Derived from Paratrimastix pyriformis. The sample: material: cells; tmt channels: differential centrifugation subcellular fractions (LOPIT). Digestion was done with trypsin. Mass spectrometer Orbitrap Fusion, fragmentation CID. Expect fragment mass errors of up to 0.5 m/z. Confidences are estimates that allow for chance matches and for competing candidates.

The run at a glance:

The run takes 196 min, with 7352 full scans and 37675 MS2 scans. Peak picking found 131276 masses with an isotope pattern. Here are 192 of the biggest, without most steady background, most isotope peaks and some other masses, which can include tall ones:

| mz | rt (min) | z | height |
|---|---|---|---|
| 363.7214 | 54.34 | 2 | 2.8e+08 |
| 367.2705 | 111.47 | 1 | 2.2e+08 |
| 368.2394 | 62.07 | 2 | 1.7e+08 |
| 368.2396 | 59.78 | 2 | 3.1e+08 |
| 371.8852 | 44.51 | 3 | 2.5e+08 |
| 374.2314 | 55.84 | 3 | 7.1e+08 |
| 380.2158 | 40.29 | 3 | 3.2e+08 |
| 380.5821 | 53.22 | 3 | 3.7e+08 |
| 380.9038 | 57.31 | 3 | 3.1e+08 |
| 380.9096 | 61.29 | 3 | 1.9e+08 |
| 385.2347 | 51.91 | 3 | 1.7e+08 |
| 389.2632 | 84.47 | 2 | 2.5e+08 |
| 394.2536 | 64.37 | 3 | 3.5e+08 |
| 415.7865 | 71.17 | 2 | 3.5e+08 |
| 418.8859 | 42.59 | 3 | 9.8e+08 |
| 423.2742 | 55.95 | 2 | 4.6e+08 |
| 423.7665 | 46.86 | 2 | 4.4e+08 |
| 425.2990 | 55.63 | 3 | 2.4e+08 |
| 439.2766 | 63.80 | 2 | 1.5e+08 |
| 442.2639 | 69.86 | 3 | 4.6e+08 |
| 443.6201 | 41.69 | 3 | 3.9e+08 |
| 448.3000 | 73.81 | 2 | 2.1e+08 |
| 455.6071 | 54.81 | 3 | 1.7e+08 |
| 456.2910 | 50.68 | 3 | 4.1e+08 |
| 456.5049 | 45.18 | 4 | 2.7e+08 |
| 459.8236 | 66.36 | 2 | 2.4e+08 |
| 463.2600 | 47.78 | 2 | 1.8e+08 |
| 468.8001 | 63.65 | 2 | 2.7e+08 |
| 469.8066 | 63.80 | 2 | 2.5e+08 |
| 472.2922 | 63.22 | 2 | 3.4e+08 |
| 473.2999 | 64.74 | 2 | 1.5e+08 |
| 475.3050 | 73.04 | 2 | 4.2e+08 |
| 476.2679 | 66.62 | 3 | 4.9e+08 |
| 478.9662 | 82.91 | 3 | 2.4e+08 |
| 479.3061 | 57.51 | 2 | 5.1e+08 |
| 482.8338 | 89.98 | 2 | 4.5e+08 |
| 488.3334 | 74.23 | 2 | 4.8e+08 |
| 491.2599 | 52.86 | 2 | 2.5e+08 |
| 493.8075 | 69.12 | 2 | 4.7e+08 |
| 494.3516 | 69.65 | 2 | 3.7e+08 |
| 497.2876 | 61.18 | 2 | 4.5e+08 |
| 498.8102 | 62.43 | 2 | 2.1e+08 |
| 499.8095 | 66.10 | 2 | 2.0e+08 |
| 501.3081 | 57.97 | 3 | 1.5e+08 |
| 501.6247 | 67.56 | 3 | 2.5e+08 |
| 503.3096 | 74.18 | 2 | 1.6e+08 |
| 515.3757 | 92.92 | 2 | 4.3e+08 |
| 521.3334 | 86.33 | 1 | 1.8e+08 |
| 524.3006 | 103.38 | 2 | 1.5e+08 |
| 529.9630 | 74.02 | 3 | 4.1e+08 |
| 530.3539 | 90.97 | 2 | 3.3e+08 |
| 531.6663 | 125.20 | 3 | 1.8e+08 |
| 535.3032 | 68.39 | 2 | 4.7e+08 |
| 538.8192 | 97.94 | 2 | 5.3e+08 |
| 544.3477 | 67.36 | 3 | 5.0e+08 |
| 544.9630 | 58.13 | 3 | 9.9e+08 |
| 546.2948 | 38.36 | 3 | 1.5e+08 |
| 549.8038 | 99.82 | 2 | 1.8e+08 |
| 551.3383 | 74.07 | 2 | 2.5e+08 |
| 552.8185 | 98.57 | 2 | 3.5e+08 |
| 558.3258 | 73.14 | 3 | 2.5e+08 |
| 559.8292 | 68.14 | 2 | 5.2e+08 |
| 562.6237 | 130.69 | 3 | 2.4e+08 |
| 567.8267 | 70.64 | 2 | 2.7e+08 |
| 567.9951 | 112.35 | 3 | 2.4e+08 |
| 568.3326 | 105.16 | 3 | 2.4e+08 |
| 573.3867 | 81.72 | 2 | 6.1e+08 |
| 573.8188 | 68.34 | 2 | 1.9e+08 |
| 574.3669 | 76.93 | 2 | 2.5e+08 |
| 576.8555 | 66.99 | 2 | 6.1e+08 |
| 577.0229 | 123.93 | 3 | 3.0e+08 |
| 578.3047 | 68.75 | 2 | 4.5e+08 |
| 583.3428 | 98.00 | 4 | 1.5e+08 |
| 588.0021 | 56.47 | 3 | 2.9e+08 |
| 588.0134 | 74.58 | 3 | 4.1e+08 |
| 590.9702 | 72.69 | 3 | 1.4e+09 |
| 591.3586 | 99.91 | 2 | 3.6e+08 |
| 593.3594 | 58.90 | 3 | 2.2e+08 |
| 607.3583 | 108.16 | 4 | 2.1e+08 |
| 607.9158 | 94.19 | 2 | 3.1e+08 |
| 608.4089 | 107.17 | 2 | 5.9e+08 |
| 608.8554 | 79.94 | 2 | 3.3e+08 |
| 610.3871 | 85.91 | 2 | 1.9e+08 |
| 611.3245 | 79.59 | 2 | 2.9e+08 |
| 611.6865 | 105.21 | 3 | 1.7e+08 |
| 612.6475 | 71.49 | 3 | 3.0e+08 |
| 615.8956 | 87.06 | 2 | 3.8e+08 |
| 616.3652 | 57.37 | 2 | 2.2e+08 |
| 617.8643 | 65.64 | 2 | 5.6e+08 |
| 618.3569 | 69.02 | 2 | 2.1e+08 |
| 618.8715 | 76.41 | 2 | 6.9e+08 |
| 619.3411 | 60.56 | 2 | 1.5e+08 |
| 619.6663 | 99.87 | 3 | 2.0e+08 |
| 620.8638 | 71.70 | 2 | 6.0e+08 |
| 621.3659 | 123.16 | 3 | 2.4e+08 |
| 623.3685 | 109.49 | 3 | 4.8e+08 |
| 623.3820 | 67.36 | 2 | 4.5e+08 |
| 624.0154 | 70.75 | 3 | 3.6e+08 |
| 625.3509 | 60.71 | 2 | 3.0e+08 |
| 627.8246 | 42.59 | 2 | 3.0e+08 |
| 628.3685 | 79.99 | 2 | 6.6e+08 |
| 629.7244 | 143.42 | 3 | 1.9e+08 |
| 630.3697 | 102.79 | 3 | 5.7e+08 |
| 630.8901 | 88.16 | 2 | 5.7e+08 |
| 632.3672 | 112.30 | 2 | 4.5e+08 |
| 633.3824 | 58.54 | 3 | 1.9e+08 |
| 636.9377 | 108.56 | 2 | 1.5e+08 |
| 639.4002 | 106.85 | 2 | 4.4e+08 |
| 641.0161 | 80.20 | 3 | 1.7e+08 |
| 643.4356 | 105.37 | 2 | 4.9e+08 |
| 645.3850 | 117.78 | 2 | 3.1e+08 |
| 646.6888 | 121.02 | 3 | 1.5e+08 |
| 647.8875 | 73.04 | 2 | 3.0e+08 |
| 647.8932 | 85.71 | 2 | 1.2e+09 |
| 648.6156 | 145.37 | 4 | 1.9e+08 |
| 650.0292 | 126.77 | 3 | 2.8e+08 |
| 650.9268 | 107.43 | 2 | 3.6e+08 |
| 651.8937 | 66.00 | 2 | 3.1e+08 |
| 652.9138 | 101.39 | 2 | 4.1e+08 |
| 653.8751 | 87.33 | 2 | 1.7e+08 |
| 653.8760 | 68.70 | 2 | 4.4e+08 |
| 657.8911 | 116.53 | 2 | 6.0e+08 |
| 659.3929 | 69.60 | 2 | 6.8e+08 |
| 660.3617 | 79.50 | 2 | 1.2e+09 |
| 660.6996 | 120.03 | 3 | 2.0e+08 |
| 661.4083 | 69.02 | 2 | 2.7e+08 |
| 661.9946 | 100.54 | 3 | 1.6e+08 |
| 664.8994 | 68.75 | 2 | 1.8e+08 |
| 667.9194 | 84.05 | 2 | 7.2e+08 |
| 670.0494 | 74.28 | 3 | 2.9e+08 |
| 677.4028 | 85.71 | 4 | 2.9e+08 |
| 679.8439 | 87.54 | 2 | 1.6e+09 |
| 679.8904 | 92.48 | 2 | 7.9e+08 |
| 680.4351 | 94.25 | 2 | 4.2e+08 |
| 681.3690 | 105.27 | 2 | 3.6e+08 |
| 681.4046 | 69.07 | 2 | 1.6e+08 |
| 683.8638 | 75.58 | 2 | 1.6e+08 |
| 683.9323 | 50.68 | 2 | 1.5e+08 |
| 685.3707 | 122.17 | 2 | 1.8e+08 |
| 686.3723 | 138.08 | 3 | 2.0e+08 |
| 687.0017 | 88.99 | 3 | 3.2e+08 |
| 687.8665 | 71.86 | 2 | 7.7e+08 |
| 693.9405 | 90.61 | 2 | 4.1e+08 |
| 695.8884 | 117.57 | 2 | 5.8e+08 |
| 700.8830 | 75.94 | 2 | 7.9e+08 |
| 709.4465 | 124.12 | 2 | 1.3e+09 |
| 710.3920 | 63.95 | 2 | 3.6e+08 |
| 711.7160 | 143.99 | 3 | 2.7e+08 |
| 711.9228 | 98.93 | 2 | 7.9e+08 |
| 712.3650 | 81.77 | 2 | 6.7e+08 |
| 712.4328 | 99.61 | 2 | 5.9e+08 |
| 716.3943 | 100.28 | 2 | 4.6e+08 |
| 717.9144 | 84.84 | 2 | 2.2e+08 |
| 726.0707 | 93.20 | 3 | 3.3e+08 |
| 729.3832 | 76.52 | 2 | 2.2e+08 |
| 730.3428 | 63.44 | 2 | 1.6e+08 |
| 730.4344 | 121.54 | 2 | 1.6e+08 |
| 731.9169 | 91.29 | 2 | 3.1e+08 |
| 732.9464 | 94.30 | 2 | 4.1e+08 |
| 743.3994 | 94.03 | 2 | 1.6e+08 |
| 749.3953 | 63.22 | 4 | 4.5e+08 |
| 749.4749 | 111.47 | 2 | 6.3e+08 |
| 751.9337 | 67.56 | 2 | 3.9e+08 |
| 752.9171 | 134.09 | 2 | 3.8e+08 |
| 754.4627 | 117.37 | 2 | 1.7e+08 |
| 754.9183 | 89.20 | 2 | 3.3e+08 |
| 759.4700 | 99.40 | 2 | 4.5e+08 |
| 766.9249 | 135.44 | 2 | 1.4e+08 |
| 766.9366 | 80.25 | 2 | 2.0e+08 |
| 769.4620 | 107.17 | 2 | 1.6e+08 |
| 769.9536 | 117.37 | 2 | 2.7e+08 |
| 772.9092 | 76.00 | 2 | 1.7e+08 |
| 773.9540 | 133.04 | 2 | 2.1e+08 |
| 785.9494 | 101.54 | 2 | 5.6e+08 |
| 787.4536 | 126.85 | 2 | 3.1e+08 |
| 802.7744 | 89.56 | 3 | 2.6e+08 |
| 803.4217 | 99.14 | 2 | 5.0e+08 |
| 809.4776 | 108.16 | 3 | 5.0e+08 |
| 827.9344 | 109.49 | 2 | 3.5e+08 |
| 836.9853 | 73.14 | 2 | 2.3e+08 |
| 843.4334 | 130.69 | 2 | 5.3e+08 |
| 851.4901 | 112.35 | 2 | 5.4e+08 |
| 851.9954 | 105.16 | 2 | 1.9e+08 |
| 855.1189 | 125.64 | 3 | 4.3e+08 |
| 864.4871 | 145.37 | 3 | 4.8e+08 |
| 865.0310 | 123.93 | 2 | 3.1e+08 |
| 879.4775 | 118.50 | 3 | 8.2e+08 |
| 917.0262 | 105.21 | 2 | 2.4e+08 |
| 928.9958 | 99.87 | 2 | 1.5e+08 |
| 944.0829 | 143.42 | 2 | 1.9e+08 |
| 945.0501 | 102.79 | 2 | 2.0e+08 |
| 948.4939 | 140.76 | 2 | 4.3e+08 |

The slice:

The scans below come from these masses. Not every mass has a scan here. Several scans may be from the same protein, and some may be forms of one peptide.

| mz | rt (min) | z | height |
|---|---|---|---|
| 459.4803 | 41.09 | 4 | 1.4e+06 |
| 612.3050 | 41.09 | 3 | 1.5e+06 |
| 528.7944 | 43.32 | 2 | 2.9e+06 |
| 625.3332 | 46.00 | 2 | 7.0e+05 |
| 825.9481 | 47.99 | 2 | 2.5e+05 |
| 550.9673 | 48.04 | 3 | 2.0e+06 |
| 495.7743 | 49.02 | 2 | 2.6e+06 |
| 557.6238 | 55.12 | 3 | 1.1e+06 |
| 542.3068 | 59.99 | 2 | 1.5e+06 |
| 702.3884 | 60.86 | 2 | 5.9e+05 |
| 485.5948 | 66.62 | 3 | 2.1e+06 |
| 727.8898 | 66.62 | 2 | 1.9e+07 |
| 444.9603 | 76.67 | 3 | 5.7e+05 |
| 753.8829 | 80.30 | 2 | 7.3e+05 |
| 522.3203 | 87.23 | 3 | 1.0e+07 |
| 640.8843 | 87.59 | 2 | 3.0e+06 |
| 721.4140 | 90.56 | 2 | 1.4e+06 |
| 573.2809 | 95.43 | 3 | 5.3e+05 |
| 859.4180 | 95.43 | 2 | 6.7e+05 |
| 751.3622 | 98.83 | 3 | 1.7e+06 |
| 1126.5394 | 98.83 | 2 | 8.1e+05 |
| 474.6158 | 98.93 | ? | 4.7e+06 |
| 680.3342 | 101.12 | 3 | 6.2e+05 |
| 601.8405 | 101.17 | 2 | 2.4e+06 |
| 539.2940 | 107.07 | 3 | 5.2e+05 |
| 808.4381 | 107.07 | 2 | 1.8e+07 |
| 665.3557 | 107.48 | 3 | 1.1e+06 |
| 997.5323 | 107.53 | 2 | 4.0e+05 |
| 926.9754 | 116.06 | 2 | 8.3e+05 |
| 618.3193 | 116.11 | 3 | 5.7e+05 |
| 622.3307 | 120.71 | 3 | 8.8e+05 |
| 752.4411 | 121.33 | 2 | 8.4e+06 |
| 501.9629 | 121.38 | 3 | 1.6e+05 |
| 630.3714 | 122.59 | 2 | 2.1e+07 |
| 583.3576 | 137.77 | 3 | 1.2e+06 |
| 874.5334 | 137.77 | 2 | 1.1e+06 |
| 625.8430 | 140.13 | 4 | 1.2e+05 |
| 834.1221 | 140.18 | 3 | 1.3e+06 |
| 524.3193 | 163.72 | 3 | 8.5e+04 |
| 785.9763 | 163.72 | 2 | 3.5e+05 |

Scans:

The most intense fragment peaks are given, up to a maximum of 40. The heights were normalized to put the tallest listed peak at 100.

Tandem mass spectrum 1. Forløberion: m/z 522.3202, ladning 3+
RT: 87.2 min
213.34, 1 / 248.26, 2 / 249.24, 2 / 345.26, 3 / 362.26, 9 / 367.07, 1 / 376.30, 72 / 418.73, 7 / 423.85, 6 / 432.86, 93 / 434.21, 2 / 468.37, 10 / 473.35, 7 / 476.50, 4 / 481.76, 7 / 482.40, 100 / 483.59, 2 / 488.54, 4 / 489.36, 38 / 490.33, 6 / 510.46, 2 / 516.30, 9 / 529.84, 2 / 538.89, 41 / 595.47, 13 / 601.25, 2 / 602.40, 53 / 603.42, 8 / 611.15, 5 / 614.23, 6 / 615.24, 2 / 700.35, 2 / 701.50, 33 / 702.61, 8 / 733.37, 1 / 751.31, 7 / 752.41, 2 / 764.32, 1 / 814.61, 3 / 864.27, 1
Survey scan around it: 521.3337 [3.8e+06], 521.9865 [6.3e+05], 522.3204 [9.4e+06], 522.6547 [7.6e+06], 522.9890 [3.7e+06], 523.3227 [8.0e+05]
What each peak is: 345.26: b1, 376.30: y1, 423.85: b6-H2O²⁺, 432.86: b6²⁺, 473.35: b7-H2O²⁺, 476.50: y6²⁺, 482.40: b7²⁺, 489.36: y2, 490.33: y2 iso1, 516.30: prec-H2O³⁺, 529.84: b8-H2O²⁺, 538.89: b8²⁺, 595.47: b9²⁺, 602.40: y3, 603.42: y3 iso1, 611.15: y9²⁺, 614.23: b4, 615.24: b4 iso1, 701.50: y4, 702.61: y4 iso1, 751.31: b5, 752.41: b5 iso1, 814.61: y5
Call: [TMT6plex]-DGPDHLVIIK[TMT6plex] [99%]

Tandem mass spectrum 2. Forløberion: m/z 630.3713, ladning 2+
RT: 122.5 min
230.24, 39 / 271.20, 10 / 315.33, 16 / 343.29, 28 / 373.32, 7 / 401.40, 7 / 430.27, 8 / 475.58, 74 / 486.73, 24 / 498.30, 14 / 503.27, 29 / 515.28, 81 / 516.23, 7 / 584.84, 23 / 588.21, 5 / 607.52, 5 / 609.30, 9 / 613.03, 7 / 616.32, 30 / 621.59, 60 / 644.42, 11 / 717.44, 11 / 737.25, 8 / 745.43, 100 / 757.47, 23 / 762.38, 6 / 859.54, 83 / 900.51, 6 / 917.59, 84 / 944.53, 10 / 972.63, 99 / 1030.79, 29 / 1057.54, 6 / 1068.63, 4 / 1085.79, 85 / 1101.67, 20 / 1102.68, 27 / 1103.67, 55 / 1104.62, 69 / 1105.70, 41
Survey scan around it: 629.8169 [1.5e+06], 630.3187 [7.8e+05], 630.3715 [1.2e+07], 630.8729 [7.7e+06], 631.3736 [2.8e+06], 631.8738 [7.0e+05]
What each peak is: 271.20: y2-NH3, 315.33: a1, 343.29: b1, 401.40: y3, 498.30: y4-NH3, 503.27: b2, 515.28: y4, 516.23: y4 iso1, 588.21: a3, 616.32: b3, 621.59: prec-H2O²⁺, 644.42: y5, 717.44: a4, 745.43: b4, 757.47: y6, 859.54: b5, 900.51: y7-NH3, 917.59: y7, 944.53: a6, 972.63: b6, 1057.54: a7, 1068.63: b7-NH3, 1085.79: b7
Call: [TMT6plex]-LC[Carbamidomethyl]LENLLR [99%]

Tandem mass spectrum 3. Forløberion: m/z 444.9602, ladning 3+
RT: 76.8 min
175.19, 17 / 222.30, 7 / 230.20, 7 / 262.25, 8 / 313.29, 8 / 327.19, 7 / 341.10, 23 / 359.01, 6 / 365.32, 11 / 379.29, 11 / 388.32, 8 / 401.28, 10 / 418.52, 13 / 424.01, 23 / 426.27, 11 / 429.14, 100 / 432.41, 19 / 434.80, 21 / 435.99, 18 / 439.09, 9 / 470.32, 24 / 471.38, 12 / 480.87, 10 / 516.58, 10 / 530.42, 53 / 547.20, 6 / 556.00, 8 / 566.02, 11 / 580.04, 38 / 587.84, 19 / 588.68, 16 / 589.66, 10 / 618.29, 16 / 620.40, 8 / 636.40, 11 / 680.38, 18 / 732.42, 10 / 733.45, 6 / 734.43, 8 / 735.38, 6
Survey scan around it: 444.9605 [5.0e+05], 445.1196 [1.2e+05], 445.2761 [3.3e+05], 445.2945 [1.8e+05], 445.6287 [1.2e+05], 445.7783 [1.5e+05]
What each peak is: 175.19: y1, 222.30: b2²⁺, 327.19: b4²⁺, 341.10: y6²⁺, 388.32: y7-H2O²⁺, 426.27: b2-NH3, 432.41: b6²⁺, 439.09: prec-H2O³⁺, 470.32: y4, 480.87: b7²⁺, 530.42: b8²⁺, 580.04: b9²⁺, 636.40: b4-NH3, 680.38: y6
Call: [TMT6plex]-GRPLPIPVVR [98%]

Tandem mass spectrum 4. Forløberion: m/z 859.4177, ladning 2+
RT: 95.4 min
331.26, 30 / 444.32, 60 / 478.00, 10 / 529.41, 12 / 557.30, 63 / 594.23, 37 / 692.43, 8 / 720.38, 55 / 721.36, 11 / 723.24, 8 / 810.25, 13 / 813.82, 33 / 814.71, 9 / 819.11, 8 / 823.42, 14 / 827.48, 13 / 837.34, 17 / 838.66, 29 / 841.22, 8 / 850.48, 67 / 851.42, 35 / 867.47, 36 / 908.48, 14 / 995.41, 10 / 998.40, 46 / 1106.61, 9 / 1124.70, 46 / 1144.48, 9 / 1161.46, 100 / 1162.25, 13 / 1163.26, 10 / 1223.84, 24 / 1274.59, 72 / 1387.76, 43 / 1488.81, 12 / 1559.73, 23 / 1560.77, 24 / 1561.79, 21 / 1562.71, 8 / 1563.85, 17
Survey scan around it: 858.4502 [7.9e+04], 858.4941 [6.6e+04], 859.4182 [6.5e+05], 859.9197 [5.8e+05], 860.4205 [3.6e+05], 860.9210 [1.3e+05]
What each peak is: 331.26: b1, 444.32: b2, 529.41: a3, 557.30: b3, 594.23: y4, 692.43: a4, 720.38: b4, 721.36: b4 iso1, 723.24: y5, 810.25: y6, 823.42: a5, 850.48: prec-H2O²⁺, 867.47: y7, 908.48: b6, 995.41: b7, 998.40: y8, 1106.61: b8-H2O, 1124.70: b8, 1144.48: y9-NH3, 1161.46: y9, 1223.84: b9, 1274.59: y10, 1387.76: y11
Call: [TMT6plex]-TIIYMGSEVC[Carbamidomethyl]C[Carbamidomethyl]R [99%]

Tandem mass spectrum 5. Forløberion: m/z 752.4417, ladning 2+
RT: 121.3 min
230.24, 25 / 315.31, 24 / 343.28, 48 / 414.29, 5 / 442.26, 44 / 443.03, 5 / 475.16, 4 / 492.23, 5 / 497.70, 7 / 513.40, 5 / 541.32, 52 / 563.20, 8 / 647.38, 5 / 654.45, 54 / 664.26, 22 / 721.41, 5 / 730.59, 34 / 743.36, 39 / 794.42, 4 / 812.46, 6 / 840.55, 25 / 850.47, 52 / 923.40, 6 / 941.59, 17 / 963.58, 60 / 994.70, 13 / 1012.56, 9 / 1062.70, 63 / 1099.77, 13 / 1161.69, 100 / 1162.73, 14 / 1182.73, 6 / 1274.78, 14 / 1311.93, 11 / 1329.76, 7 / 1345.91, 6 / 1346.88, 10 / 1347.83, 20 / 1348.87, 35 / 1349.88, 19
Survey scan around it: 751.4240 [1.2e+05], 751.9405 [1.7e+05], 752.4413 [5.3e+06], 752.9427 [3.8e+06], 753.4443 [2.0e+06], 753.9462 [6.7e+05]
What each peak is: 315.31: a1, 343.28: b1, 414.29: a2, 442.26: b2, 475.16: y4-NH3, 492.23: y4, 513.40: a3, 541.32: b3, 563.20: y5, 647.38: y6-NH3, 654.45: b4, 664.26: y6, 743.36: prec-H2O²⁺, 812.46: a5, 840.55: b5, 850.47: y7, 923.40: b6-H2O, 941.59: b6, 963.58: y8, 994.70: b7-H2O, 1012.56: b7, 1062.70: y9, 1099.77: b8, 1161.69: y10, 1162.73: y10 iso1, 1182.73: b9-H2O, 1311.93: b10-H2O, 1329.76: b10
Call: [TMT6plex]-IVVLWTASTER [99%]

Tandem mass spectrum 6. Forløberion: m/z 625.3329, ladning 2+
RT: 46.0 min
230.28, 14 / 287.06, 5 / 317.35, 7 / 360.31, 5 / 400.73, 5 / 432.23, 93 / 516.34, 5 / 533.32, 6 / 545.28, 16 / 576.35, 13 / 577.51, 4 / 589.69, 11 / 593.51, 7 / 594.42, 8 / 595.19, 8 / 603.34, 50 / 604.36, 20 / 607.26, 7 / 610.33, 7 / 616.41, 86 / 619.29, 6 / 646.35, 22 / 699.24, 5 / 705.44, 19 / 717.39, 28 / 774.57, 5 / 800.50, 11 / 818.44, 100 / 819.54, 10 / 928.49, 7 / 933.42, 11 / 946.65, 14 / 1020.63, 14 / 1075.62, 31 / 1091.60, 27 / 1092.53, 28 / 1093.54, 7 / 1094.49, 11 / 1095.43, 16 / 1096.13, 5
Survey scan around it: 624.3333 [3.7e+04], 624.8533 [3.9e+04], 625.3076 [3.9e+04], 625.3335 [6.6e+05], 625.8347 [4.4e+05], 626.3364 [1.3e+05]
What each peak is: 287.06: y2-NH3, 317.35: b1, 400.73: y7-H2O²⁺, 432.23: y3 or b2, 516.34: y4-NH3, 533.32: y4, 545.28: b3, 616.41: prec-H2O²⁺, 646.35: b4, 699.24: b5-H2O, 705.44: y6, 717.39: b5, 800.50: b6-H2O or y7-H2O, 818.44: y7, 819.54: y7 iso1, 928.49: b7-H2O, 933.42: y8, 946.65: b7, 1075.62: b8
Call: [TMT6plex]-SDLTATQER [99%]

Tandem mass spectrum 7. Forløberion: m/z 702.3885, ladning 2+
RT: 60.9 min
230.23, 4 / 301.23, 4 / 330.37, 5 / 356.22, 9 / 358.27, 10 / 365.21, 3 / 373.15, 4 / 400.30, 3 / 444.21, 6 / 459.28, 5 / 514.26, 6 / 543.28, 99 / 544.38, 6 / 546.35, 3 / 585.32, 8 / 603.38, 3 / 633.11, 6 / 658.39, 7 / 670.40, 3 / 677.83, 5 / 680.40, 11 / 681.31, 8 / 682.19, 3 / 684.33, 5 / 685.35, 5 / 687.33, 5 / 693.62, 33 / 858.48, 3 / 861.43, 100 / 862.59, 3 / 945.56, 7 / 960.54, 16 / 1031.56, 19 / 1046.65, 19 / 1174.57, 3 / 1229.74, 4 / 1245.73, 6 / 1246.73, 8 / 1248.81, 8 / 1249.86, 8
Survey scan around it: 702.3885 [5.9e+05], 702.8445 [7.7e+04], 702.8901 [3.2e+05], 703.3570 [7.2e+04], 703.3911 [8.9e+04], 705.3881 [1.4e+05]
What each peak is: 330.37: a1, 356.22: y3-NH3, 358.27: b1, 373.15: y3, 444.21: y4, 459.28: b2, 543.28: y5, 544.38: y5 iso1, 546.35: b3, 658.39: y6, 693.62: prec-H2O²⁺, 858.48: y8, 861.43: b6, 862.59: b6 iso1, 945.56: y9, 960.54: b7, 1031.56: b8, 1046.65: y10, 1229.74: b10
Call: [TMT6plex]-QTSSLDVAPTR [99%]

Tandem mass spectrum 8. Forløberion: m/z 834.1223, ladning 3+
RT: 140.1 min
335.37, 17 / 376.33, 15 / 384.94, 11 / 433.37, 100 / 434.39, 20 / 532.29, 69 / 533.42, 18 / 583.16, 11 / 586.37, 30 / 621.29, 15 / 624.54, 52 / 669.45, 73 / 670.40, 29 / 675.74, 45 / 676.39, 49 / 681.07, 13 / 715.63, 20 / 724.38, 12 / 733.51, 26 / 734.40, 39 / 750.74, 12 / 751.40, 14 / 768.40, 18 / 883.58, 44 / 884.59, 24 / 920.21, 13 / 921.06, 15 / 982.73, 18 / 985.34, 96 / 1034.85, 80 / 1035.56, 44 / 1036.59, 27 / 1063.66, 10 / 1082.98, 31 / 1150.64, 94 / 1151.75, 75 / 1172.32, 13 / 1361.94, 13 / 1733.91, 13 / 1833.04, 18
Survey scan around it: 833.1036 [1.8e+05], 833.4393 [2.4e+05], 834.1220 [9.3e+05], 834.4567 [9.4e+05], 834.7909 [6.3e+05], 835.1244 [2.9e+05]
What each peak is: 335.37: y4²⁺, 376.33: y1, 384.94: y5²⁺, 433.37: y2, 434.39: y2 iso1, 532.29: y3, 533.42: y3 iso1, 621.29: b3, 624.54: b8²⁺, 669.45: y4, 670.40: y4 iso1, 676.39: y11²⁺, 681.07: b9²⁺, 715.63: b10-H2O²⁺, 724.38: b10²⁺, 733.51: y12²⁺, 734.40: b4, 768.40: y5, 883.58: y6, 884.59: y6 iso1, 982.73: y7, 985.34: b15²⁺, 1034.85: b16²⁺, 1035.56: b6, 1036.59: b6 iso1, 1150.64: b7, 1151.75: b7 iso1
Call: [TMT6plex]-EVYLWDDPLSAVDVHVGK[TMT6plex] [99%]

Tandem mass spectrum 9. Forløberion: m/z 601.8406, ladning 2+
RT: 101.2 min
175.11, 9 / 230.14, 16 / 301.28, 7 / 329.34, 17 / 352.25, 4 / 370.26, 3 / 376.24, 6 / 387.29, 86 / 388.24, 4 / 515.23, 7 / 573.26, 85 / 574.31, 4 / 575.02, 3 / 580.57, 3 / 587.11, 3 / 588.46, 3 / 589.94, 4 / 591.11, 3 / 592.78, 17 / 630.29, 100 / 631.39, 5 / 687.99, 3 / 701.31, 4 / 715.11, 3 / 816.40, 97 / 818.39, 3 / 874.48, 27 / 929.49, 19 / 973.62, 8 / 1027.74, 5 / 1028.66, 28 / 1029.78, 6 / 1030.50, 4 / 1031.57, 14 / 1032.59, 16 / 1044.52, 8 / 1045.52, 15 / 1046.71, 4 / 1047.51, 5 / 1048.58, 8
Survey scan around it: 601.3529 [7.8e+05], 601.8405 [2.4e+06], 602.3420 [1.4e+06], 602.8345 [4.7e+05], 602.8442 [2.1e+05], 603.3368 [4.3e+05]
What each peak is: 175.11: y1, 301.28: a1, 329.34: b1, 370.26: y3-NH3, 387.29: y3, 388.24: y3 iso1, 515.23: b2, 573.26: y5, 574.31: y5 iso1, 592.78: prec-H2O²⁺, 630.29: b3, 631.39: b3 iso1, 701.31: b4, 816.40: b5, 874.48: y7, 929.49: b6, 1028.66: b7, 1029.78: b7 iso1
Call: [TMT6plex]-VWDADLVR [99%]

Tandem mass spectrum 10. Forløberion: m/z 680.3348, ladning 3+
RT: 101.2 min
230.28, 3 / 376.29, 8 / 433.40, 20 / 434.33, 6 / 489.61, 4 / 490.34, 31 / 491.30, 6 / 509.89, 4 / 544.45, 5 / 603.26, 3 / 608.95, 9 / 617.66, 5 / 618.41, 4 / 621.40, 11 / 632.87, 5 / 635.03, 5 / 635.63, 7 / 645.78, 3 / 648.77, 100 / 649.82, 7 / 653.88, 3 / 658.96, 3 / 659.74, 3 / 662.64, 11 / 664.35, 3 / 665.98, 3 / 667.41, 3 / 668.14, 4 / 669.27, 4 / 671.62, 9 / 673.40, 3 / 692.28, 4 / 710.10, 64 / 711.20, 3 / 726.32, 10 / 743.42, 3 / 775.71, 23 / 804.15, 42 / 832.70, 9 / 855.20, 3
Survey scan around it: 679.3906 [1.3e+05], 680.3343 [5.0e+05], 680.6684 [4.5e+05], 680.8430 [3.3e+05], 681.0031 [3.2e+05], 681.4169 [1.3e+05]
What each peak is: 376.29: y1, 433.40: y2, 434.33: y2 iso1, 490.34: y3, 491.30: y3 iso1, 608.95: b8-H2O²⁺, 621.40: y4, 664.35: a4, 692.28: b4, 710.10: b10²⁺, 775.71: b11²⁺, 804.15: b12²⁺, 832.70: b13²⁺
Call: [TMT6plex]-AM[Oxidation]DEYYSEIAMGGK[TMT6plex] [90%]

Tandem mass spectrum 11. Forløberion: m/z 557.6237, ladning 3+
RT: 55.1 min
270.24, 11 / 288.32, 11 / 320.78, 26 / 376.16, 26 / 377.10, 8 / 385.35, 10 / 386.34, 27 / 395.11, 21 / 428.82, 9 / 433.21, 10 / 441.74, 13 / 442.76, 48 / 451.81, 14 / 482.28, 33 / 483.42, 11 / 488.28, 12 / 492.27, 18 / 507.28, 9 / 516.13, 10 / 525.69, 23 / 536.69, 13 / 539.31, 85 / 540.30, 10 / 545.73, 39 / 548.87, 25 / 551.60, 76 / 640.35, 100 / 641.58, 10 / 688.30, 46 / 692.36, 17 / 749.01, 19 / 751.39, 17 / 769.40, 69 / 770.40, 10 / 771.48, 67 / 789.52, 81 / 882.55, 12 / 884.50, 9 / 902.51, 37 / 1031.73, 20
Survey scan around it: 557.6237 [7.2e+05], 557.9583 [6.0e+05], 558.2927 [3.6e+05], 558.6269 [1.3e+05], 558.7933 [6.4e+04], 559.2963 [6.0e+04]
What each peak is: 270.24: y2-H2O or y5²⁺, 288.32: y2, 320.78: y6²⁺, 376.16: y7-H2O²⁺, 385.35: y7²⁺, 441.74: y8²⁺, 442.76: b6-H2O²⁺, 451.81: b6²⁺, 482.28: y4, 483.42: y4 iso1, 488.28: b2, 492.27: y9²⁺, 507.28: b7-H2O²⁺, 516.13: b7²⁺, 539.31: y5, 540.30: y5 iso1, 551.60: prec-H2O³⁺, 640.35: y6, 688.30: b4, 692.36: b11²⁺, 749.01: b12²⁺, 751.39: y7-H2O, 769.40: y7, 770.40: y7 iso1, 789.52: b5, 882.55: y8, 884.50: b6-H2O, 902.51: b6
Call: [TMT6plex]-EEAETLETGGHIR [99%]

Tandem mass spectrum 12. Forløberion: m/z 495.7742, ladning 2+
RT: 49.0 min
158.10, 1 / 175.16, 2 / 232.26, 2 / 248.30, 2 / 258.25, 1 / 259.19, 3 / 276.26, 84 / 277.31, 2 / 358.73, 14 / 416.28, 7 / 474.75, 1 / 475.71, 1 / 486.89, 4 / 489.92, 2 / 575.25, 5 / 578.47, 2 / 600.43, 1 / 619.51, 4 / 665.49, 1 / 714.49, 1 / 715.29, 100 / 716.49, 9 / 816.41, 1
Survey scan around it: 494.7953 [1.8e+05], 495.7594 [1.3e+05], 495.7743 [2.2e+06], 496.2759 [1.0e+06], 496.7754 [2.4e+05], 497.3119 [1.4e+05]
What each peak is: 175.16: y1, 259.19: y2-NH3, 276.26: y2, 416.28: b2, 486.89: prec-H2O²⁺, 575.25: y5, 600.43: b4, 715.29: b5
Call: [TMT6plex]-ADLADTR [80%]; another sequence or form [20%]

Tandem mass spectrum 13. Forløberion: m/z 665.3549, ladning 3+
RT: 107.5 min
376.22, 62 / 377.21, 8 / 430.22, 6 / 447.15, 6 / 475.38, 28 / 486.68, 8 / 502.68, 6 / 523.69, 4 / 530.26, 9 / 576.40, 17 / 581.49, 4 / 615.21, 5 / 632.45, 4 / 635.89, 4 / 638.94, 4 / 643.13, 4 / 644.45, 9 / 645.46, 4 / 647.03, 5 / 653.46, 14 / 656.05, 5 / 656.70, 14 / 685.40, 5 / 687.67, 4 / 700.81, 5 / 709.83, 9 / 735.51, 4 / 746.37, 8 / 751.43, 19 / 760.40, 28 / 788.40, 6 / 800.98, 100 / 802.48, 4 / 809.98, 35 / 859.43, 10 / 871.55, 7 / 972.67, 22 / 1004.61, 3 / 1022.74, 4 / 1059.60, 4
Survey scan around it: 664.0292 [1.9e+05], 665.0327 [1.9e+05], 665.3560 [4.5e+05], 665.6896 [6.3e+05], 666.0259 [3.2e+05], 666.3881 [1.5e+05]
What each peak is: 376.22: y1, 377.21: y1 iso1, 475.38: y2, 486.68: b6²⁺, 530.26: b7²⁺, 576.40: y3, 700.81: b10-H2O²⁺, 709.83: b10²⁺, 746.37: b4, 751.43: b11-H2O²⁺, 760.40: b11²⁺, 800.98: b12-H2O²⁺, 802.48: y5-H2O, 809.98: b12²⁺, 859.43: b5, 972.67: b6, 1059.60: b7
Call: [TMT6plex]-LENC[Carbamidomethyl]LLSDDETVK[TMT6plex] [99%]

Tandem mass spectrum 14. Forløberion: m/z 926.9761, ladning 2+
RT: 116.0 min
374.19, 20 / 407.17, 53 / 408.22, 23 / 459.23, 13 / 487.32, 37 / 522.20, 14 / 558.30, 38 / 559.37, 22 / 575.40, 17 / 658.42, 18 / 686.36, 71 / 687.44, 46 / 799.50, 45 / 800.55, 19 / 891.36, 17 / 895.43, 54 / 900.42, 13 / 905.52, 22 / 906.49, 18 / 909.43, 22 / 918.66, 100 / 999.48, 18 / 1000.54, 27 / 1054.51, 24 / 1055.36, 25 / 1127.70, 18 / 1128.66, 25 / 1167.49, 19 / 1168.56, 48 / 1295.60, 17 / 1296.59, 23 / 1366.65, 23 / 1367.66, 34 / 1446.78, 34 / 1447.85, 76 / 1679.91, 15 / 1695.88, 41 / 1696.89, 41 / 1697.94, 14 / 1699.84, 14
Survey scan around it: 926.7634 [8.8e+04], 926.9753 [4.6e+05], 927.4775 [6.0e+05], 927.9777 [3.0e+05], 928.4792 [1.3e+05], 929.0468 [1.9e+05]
What each peak is: 374.19: b2, 407.17: y3, 459.23: a3, 487.32: b3, 522.20: y4, 558.30: b4, 575.40: y10-H2O²⁺, 658.42: a5, 686.36: b5, 799.50: b6, 800.55: b6 iso1, 999.48: b8, 1054.51: y9, 1127.70: b9, 1167.49: y10, 1295.60: y11, 1366.65: y12, 1446.78: b12
Call: [TMT6plex]-GSLAQLEAQGFDMTR [99%]

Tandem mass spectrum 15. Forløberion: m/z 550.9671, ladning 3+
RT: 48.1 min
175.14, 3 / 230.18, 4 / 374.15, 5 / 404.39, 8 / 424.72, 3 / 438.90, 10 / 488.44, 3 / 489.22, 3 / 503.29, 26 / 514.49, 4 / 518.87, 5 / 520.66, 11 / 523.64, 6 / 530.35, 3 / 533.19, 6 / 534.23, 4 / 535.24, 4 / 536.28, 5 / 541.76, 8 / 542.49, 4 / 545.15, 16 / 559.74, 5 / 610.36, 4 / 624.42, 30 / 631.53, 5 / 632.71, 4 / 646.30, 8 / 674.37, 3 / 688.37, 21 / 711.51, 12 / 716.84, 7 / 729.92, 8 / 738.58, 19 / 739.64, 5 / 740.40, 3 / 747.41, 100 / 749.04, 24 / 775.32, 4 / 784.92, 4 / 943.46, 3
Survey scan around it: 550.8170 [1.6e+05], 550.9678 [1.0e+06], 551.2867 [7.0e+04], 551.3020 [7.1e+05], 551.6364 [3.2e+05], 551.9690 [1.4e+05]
What each peak is: 175.14: y1, 374.15: b2²⁺, 404.39: y3, 438.90: b3²⁺, 503.29: b4²⁺, 533.19: y4, 545.15: prec-H2O³⁺, 559.74: b5²⁺, 624.42: b6²⁺, 631.53: y8²⁺, 646.30: y5, 688.37: b7²⁺, 729.92: b8-H2O²⁺, 738.58: b8²⁺, 747.41: b2, 775.32: y6
Call: [TMT6plex]-C[Carbamidomethyl]K[TMT6plex]EELEQTR [99%]

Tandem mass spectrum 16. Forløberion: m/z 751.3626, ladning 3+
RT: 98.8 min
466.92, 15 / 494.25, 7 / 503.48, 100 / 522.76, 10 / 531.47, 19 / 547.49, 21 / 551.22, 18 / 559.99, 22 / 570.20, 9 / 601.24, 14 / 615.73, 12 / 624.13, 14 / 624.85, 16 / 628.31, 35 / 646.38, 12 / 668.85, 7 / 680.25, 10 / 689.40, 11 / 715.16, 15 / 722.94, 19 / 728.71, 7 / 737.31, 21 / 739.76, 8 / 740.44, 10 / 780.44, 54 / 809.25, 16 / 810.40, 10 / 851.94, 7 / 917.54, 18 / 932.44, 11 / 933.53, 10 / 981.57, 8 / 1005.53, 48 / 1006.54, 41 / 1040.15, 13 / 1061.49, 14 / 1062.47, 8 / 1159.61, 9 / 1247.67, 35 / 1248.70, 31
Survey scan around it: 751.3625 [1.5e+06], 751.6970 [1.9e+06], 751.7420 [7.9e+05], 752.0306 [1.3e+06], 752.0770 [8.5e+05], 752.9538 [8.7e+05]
What each peak is: 466.92: b6²⁺, 494.25: y8-H2O²⁺, 503.48: y8²⁺, 531.47: b7²⁺, 551.22: y4, 559.99: b8²⁺, 680.25: y5, 689.40: b4, 809.25: y6, 810.40: y6 iso1, 932.44: b6, 1005.53: y8, 1061.49: b7, 1062.47: b7 iso1, 1247.67: b9, 1248.70: b9 iso1
Call: [TMT6plex]-VSLC[Carbamidomethyl]NEEGEPVEEFQTR [90%]

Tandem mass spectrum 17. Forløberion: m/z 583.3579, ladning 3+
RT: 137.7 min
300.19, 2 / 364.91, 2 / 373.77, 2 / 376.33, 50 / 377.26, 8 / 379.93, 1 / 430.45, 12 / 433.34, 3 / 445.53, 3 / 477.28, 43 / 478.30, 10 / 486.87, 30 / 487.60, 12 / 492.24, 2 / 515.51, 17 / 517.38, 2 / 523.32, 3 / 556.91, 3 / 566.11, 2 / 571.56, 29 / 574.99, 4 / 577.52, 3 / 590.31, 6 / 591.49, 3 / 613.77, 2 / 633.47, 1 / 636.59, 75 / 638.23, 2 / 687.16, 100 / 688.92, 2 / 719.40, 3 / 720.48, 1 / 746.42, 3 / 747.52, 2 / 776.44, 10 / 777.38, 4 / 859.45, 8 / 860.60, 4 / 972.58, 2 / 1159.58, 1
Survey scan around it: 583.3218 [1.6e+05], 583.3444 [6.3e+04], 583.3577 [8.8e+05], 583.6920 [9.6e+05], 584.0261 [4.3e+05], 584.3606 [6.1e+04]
What each peak is: 364.91: b6-H2O²⁺, 376.33: y1, 377.26: y1 iso1, 430.45: b7²⁺, 445.53: y6²⁺, 477.28: y2, 478.30: y2 iso1, 486.87: b8²⁺, 515.51: b9²⁺, 577.52: prec-H2O³⁺, 590.31: y3, 636.59: b11²⁺, 687.16: b12²⁺, 719.40: y4, 720.48: y4 iso1, 746.42: b6, 747.52: b6 iso1, 776.44: y5, 777.38: y5 iso1, 859.45: b7, 860.60: b7 iso1, 972.58: b8
Call: [TMT6plex]-SSLASALIGEITK[TMT6plex] [99%]

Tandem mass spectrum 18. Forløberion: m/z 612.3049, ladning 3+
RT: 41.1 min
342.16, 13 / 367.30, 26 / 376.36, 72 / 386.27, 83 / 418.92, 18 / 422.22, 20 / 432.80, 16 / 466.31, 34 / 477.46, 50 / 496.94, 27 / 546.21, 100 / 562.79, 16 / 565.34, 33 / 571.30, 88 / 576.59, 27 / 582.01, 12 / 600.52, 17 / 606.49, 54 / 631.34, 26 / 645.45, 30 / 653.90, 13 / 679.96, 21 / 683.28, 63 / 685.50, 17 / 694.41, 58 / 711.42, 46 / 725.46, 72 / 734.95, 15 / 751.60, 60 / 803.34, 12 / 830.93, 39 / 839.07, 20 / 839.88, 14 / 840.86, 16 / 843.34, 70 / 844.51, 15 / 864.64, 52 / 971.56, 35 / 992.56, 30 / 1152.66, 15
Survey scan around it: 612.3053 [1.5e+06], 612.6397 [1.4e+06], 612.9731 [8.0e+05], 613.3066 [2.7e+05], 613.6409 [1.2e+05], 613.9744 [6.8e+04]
What each peak is: 342.16: y5²⁺, 367.30: b1, 376.36: b5²⁺, 386.27: y3, 422.22: y6²⁺, 432.80: b6²⁺, 466.31: b2, 496.94: b7²⁺, 546.21: y4, 565.34: b3, 571.30: y9²⁺, 606.49: prec-H2O³⁺, 645.45: b9²⁺, 683.28: y5, 685.50: y11²⁺, 694.41: b4, 725.46: b10²⁺, 734.95: y12²⁺, 830.93: b12²⁺, 843.34: y6, 844.51: y6 iso1, 864.64: b6, 992.56: b7, 1152.66: b8
Call: [TMT6plex]-HVVEGLQC[Carbamidomethyl]HC[Carbamidomethyl]PNR [99%]

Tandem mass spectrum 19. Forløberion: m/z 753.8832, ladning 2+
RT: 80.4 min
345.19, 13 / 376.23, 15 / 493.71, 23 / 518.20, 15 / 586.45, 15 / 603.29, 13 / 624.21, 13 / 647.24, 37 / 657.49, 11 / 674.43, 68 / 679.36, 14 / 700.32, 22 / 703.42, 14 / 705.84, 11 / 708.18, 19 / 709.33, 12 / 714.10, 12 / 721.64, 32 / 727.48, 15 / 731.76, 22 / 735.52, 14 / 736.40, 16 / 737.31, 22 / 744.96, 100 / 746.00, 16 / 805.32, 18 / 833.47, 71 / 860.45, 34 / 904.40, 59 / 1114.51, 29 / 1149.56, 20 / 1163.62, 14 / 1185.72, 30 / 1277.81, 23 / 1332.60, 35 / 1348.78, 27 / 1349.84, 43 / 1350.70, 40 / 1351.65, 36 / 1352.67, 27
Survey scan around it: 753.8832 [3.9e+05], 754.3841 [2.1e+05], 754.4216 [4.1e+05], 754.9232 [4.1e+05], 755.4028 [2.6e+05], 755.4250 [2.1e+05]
What each peak is: 376.23: y3-NH3, 518.20: b3, 603.29: y5, 647.24: b4, 674.43: y6, 744.96: prec-H2O²⁺, 805.32: a6, 833.47: b6, 860.45: y8, 904.40: b7, 1114.51: b9, 1149.56: y10, 1185.72: b10, 1332.60: b11
Call: [TMT6plex]-GAC[Carbamidomethyl]EGEAPLAFR [99%]

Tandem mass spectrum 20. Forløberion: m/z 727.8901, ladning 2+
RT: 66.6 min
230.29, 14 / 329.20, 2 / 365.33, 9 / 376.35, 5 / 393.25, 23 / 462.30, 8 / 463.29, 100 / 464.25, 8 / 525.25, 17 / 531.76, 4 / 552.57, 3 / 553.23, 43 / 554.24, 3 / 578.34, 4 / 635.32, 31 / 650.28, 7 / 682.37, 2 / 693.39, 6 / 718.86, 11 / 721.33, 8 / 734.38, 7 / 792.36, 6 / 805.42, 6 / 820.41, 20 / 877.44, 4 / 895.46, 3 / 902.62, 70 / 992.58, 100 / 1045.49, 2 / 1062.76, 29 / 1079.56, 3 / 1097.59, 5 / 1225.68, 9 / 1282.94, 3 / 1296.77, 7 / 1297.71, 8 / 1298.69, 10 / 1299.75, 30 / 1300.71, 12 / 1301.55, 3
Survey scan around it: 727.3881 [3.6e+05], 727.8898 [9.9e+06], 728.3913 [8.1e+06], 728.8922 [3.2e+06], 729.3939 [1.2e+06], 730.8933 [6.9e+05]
What each peak is: 365.33: a1, 376.35: y1, 393.25: b1, 463.29: y2, 464.25: y2 iso1, 525.25: a2, 531.76: y8²⁺, 553.23: b2, 554.24: b2 iso1, 578.34: y3, 635.32: y4, 650.28: b3, 693.39: a4, 718.86: prec-H2O²⁺, 721.33: b4, 734.38: y5, 792.36: a5, 805.42: y6, 820.41: b5, 877.44: b6, 902.62: y7, 992.58: b7, 1045.49: y8-NH3, 1079.56: b8
Call: [TMT6plex]-YC[Carbamidomethyl]PAVGDSK[TMT6plex] [99%]

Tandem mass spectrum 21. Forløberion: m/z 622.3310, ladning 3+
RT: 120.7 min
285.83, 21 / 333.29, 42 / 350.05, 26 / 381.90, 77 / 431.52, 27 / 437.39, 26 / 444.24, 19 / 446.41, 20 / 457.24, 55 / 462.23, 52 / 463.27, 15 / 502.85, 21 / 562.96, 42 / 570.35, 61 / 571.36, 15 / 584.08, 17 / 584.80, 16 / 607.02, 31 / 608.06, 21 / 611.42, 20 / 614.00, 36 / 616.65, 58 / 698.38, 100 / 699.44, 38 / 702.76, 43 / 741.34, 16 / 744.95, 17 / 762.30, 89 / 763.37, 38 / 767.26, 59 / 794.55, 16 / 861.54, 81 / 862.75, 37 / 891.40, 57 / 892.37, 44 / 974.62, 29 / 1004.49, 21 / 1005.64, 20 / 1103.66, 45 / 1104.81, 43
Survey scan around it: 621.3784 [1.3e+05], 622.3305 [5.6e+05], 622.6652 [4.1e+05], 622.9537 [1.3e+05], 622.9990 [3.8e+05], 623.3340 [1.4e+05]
What each peak is: 285.83: b3²⁺, 333.29: y3, 381.90: y6²⁺, 437.39: y7-H2O²⁺, 444.24: y4-H2O, 446.41: y7²⁺, 457.24: b2, 462.23: y4, 463.27: y4 iso1, 502.85: y8²⁺, 570.35: b3, 571.36: b3 iso1, 584.08: y9²⁺, 616.65: prec-H2O³⁺, 698.38: b4, 699.44: b4 iso1, 702.76: b9²⁺, 762.30: y6, 763.37: y6 iso1, 767.26: b10²⁺, 861.54: b5, 891.40: y7, 974.62: b6, 1004.49: y8, 1103.66: b7
Call: [TMT6plex]-NIIQYLEHYETGR [99%]

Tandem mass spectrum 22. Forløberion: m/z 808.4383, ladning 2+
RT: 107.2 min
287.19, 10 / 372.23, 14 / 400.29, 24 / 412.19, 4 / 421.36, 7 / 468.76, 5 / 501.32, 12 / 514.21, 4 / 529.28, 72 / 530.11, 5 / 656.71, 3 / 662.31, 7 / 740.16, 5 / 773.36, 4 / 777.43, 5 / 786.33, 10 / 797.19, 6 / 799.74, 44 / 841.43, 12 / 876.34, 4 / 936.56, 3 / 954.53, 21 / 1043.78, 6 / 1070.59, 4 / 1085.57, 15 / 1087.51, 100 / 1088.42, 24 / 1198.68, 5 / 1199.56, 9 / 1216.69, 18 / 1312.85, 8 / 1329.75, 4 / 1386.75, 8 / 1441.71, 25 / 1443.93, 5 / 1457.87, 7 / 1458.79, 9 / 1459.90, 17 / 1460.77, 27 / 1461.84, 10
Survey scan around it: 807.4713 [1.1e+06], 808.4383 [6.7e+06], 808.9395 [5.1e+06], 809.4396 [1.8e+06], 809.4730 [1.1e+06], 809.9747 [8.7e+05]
What each peak is: 287.19: b1, 372.23: a2, 400.29: b2, 501.32: a3, 514.21: y4-NH3, 529.28: b3, 530.11: b3 iso1, 662.31: y5, 799.74: prec-H2O²⁺, 841.43: b6, 876.34: y7, 936.56: b7-H2O, 954.53: b7, 1070.59: y9-NH3, 1085.57: b8, 1087.51: y9, 1088.42: y9 iso1, 1198.68: y10-H2O, 1199.56: b9, 1216.69: y10, 1312.85: b10, 1329.75: y11, 1441.71: b11
Call: [TMT6plex]-GLEPNTLMNLER [99%]

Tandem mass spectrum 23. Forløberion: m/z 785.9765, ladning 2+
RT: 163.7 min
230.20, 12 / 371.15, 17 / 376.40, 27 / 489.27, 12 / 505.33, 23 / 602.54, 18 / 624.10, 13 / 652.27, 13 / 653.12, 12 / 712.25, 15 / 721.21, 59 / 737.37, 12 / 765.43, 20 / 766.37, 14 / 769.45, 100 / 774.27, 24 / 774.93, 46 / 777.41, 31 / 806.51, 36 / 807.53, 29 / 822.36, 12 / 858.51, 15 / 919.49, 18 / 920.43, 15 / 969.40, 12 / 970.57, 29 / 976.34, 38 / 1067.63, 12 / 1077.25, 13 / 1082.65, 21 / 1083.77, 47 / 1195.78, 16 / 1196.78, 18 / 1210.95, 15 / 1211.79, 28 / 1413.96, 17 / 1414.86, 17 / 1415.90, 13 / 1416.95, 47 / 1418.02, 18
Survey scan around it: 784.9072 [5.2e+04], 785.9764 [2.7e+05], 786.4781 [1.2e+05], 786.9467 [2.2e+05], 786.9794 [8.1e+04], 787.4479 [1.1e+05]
What each peak is: 376.40: y1, 489.27: y2, 505.33: b3, 602.54: y3, 652.27: b4, 765.43: b5, 777.41: prec-H2O²⁺, 806.51: y5, 822.36: b6, 1082.65: b8, 1195.78: b9, 1210.95: y9
Call: [TMT6plex]-MGSFLGFLLK[TMT6plex] [99%]

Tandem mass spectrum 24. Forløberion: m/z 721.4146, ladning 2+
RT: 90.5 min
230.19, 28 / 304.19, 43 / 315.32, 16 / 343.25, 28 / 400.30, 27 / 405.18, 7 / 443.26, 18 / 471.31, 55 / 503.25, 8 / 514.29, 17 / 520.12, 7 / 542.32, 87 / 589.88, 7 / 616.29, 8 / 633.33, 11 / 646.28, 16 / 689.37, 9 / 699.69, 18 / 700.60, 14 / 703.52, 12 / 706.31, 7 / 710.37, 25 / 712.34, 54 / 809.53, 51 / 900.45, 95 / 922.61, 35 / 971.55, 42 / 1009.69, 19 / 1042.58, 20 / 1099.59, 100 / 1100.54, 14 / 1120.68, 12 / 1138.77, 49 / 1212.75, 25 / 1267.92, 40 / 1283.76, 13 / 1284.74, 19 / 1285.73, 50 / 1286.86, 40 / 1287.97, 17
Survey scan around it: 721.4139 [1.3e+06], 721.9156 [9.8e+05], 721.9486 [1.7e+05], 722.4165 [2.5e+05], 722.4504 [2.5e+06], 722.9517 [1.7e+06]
What each peak is: 304.19: y2, 315.32: a1, 343.25: b1, 400.30: b2, 443.26: a3, 471.31: b3, 503.25: y4-NH3, 514.29: a4, 520.12: y4, 542.32: b4, 616.29: y5-NH3, 633.33: y5, 710.37: b6, 712.34: prec-H2O²⁺, 809.53: b7, 900.45: y8, 922.61: b8, 971.55: y9, 1009.69: b9, 1042.58: y10, 1099.59: y11, 1100.54: y11 iso1, 1120.68: b10-H2O, 1138.77: b10, 1267.92: b11
Call: [TMT6plex]-LGAAPAVLSEER [99%]

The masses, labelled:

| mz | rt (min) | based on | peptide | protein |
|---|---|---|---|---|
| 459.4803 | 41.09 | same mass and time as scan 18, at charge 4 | [TMT6plex]-HVVEGLQC[Carbamidomethyl]HC[Carbamidomethyl]PNR | Ammonium transporter (A0ABQ8UJU0) |
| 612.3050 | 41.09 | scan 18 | [TMT6plex]-HVVEGLQC[Carbamidomethyl]HC[Carbamidomethyl]PNR | Ammonium transporter (A0ABQ8UJU0) |
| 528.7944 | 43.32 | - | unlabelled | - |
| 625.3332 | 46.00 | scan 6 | [TMT6plex]-SDLTATQER | GTP-binding protein (A0ABQ8UQJ9) |
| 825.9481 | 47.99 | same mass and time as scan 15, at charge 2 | [TMT6plex]-C[Carbamidomethyl]K[TMT6plex]EELEQTR | Ammonium transporter (A0ABQ8UJU0) |
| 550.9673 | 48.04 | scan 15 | [TMT6plex]-C[Carbamidomethyl]K[TMT6plex]EELEQTR | Ammonium transporter (A0ABQ8UJU0) |
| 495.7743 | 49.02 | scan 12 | [TMT6plex]-ADLADTR (uncertain) | Ammonium transporter (A0ABQ8UJU0), if the peptide is right |
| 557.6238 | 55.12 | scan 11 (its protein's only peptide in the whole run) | [TMT6plex]-EEAETLETGGHIR | Tyrosine-protein kinase ephrin type A/B receptor-like domain-containing protein (A0ABQ8UWG1) (rests on one peptide) |
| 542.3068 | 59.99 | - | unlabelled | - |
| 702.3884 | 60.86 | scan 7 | [TMT6plex]-QTSSLDVAPTR | histone acetyltransferase (A0ABQ8UGN5) |
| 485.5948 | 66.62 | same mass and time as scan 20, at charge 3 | [TMT6plex]-YC[Carbamidomethyl]PAVGDSK[TMT6plex] | inositol-3-phosphate synthase (A0ABQ8USF5) |
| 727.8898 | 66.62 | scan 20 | [TMT6plex]-YC[Carbamidomethyl]PAVGDSK[TMT6plex] | inositol-3-phosphate synthase (A0ABQ8USF5) |
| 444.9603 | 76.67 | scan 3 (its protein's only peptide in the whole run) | [TMT6plex]-GRPLPIPVVR | Phosphatidylinositol N-acetylglucosaminyltransferase subunit Q (A0ABQ8USU6) (rests on one peptide) |
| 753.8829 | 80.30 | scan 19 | [TMT6plex]-GAC[Carbamidomethyl]EGEAPLAFR | histone acetyltransferase (A0ABQ8UGN5) |
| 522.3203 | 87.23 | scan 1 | [TMT6plex]-DGPDHLVIIK[TMT6plex] | inositol-3-phosphate synthase (A0ABQ8USF5) |
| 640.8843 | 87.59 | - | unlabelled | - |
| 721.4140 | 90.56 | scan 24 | [TMT6plex]-LGAAPAVLSEER | CBL-interacting serine/threonine-protein kinase 15 (A0ABQ8UP48) |
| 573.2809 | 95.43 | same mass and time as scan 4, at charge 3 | [TMT6plex]-TIIYMGSEVC[Carbamidomethyl]C[Carbamidomethyl]R | Ammonium transporter (A0ABQ8UJU0) |
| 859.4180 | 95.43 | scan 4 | [TMT6plex]-TIIYMGSEVC[Carbamidomethyl]C[Carbamidomethyl]R | Ammonium transporter (A0ABQ8UJU0) |
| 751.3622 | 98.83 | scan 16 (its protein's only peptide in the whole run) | [TMT6plex]-VSLC[Carbamidomethyl]NEEGEPVEEFQTR | Intraflagellar transport protein (A0ABQ8URT2) (rests on one peptide) |
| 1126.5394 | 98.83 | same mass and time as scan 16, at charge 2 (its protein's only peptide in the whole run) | [TMT6plex]-VSLC[Carbamidomethyl]NEEGEPVEEFQTR | Intraflagellar transport protein (A0ABQ8URT2) (rests on one peptide) |
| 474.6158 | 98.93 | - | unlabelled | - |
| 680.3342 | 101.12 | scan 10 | [TMT6plex]-AM[Oxidation]DEYYSEIAMGGK[TMT6plex] | inositol-3-phosphate synthase (A0ABQ8USF5) |
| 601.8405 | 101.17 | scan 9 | [TMT6plex]-VWDADLVR | GTP-binding protein (A0ABQ8UQJ9) |
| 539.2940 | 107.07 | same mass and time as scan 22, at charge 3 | [TMT6plex]-GLEPNTLMNLER | inositol-3-phosphate synthase (A0ABQ8USF5) |
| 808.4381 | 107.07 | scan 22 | [TMT6plex]-GLEPNTLMNLER | inositol-3-phosphate synthase (A0ABQ8USF5) |
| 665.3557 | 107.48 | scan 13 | [TMT6plex]-LENC[Carbamidomethyl]LLSDDETVK[TMT6plex] | CBL-interacting serine/threonine-protein kinase 15 (A0ABQ8UP48) |
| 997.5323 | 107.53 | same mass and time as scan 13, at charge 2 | [TMT6plex]-LENC[Carbamidomethyl]LLSDDETVK[TMT6plex] | CBL-interacting serine/threonine-protein kinase 15 (A0ABQ8UP48) |
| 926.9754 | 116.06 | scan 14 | [TMT6plex]-GSLAQLEAQGFDMTR | Multidrug resistance-associated protein (A0ABQ8UDV7) |
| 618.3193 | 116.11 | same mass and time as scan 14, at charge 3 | [TMT6plex]-GSLAQLEAQGFDMTR | Multidrug resistance-associated protein (A0ABQ8UDV7) |
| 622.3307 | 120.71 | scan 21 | [TMT6plex]-NIIQYLEHYETGR | CBL-interacting serine/threonine-protein kinase 15 (A0ABQ8UP48) |
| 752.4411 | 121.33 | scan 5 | [TMT6plex]-IVVLWTASTER | inositol-3-phosphate synthase (A0ABQ8USF5) |
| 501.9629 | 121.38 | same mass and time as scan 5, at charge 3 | [TMT6plex]-IVVLWTASTER | inositol-3-phosphate synthase (A0ABQ8USF5) |
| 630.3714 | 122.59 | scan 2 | [TMT6plex]-LC[Carbamidomethyl]LENLLR | inositol-3-phosphate synthase (A0ABQ8USF5) |
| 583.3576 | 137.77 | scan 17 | [TMT6plex]-SSLASALIGEITK[TMT6plex] | Multidrug resistance-associated protein (A0ABQ8UDV7) |
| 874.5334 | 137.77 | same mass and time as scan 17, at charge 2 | [TMT6plex]-SSLASALIGEITK[TMT6plex] | Multidrug resistance-associated protein (A0ABQ8UDV7) |
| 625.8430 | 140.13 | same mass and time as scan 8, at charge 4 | [TMT6plex]-EVYLWDDPLSAVDVHVGK[TMT6plex] | Multidrug resistance-associated protein (A0ABQ8UDV7) |
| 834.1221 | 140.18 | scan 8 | [TMT6plex]-EVYLWDDPLSAVDVHVGK[TMT6plex] | Multidrug resistance-associated protein (A0ABQ8UDV7) |
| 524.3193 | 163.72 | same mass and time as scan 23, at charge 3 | [TMT6plex]-MGSFLGFLLK[TMT6plex] | inositol-3-phosphate synthase (A0ABQ8USF5) |
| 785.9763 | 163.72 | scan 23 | [TMT6plex]-MGSFLGFLLK[TMT6plex] | inositol-3-phosphate synthase (A0ABQ8USF5) |

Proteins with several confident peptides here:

- Scans 1, 2, 5, 10, 20, 22 and 23: 7 peptides of inositol-3-phosphate synthase (PAPYR_1227, A0ABQ8USF5). These scans cover residues 221-231, 376-394, 396-409, 462-471, 490-497 and 501-512 of its 530 residues.
- Scans 4, 15 and 18: 3 peptides of Ammonium transporter (PAPYR_4526, A0ABQ8UJU0). These scans cover residues 84-96, 233-241 and 353-364 of its 963 residues. Scan 12 may belong here too.
- Scans 6 and 9: 2 peptides of GTP-binding protein (PAPYR_4353, A0ABQ8UQJ9). These scans cover residues 126-142 of its 219 residues.
- Scans 7 and 19: 2 peptides of histone acetyltransferase (PAPYR_7784, A0ABQ8UGN5). These scans cover residues 290-301 and 517-527 of its 1547 residues.
- Scans 8, 14 and 17: 3 peptides of Multidrug resistance-associated protein (PAPYR_10096, A0ABQ8UDV7). These scans cover residues 649-661, 751-768 and 812-826 of its 1640 residues.
- Scans 13, 21 and 24: 3 peptides of CBL-interacting serine/threonine-protein kinase 15 (PAPYR_2777, A0ABQ8UP48). These scans cover residues 87-99, 154-166 and 450-461 of its 515 residues.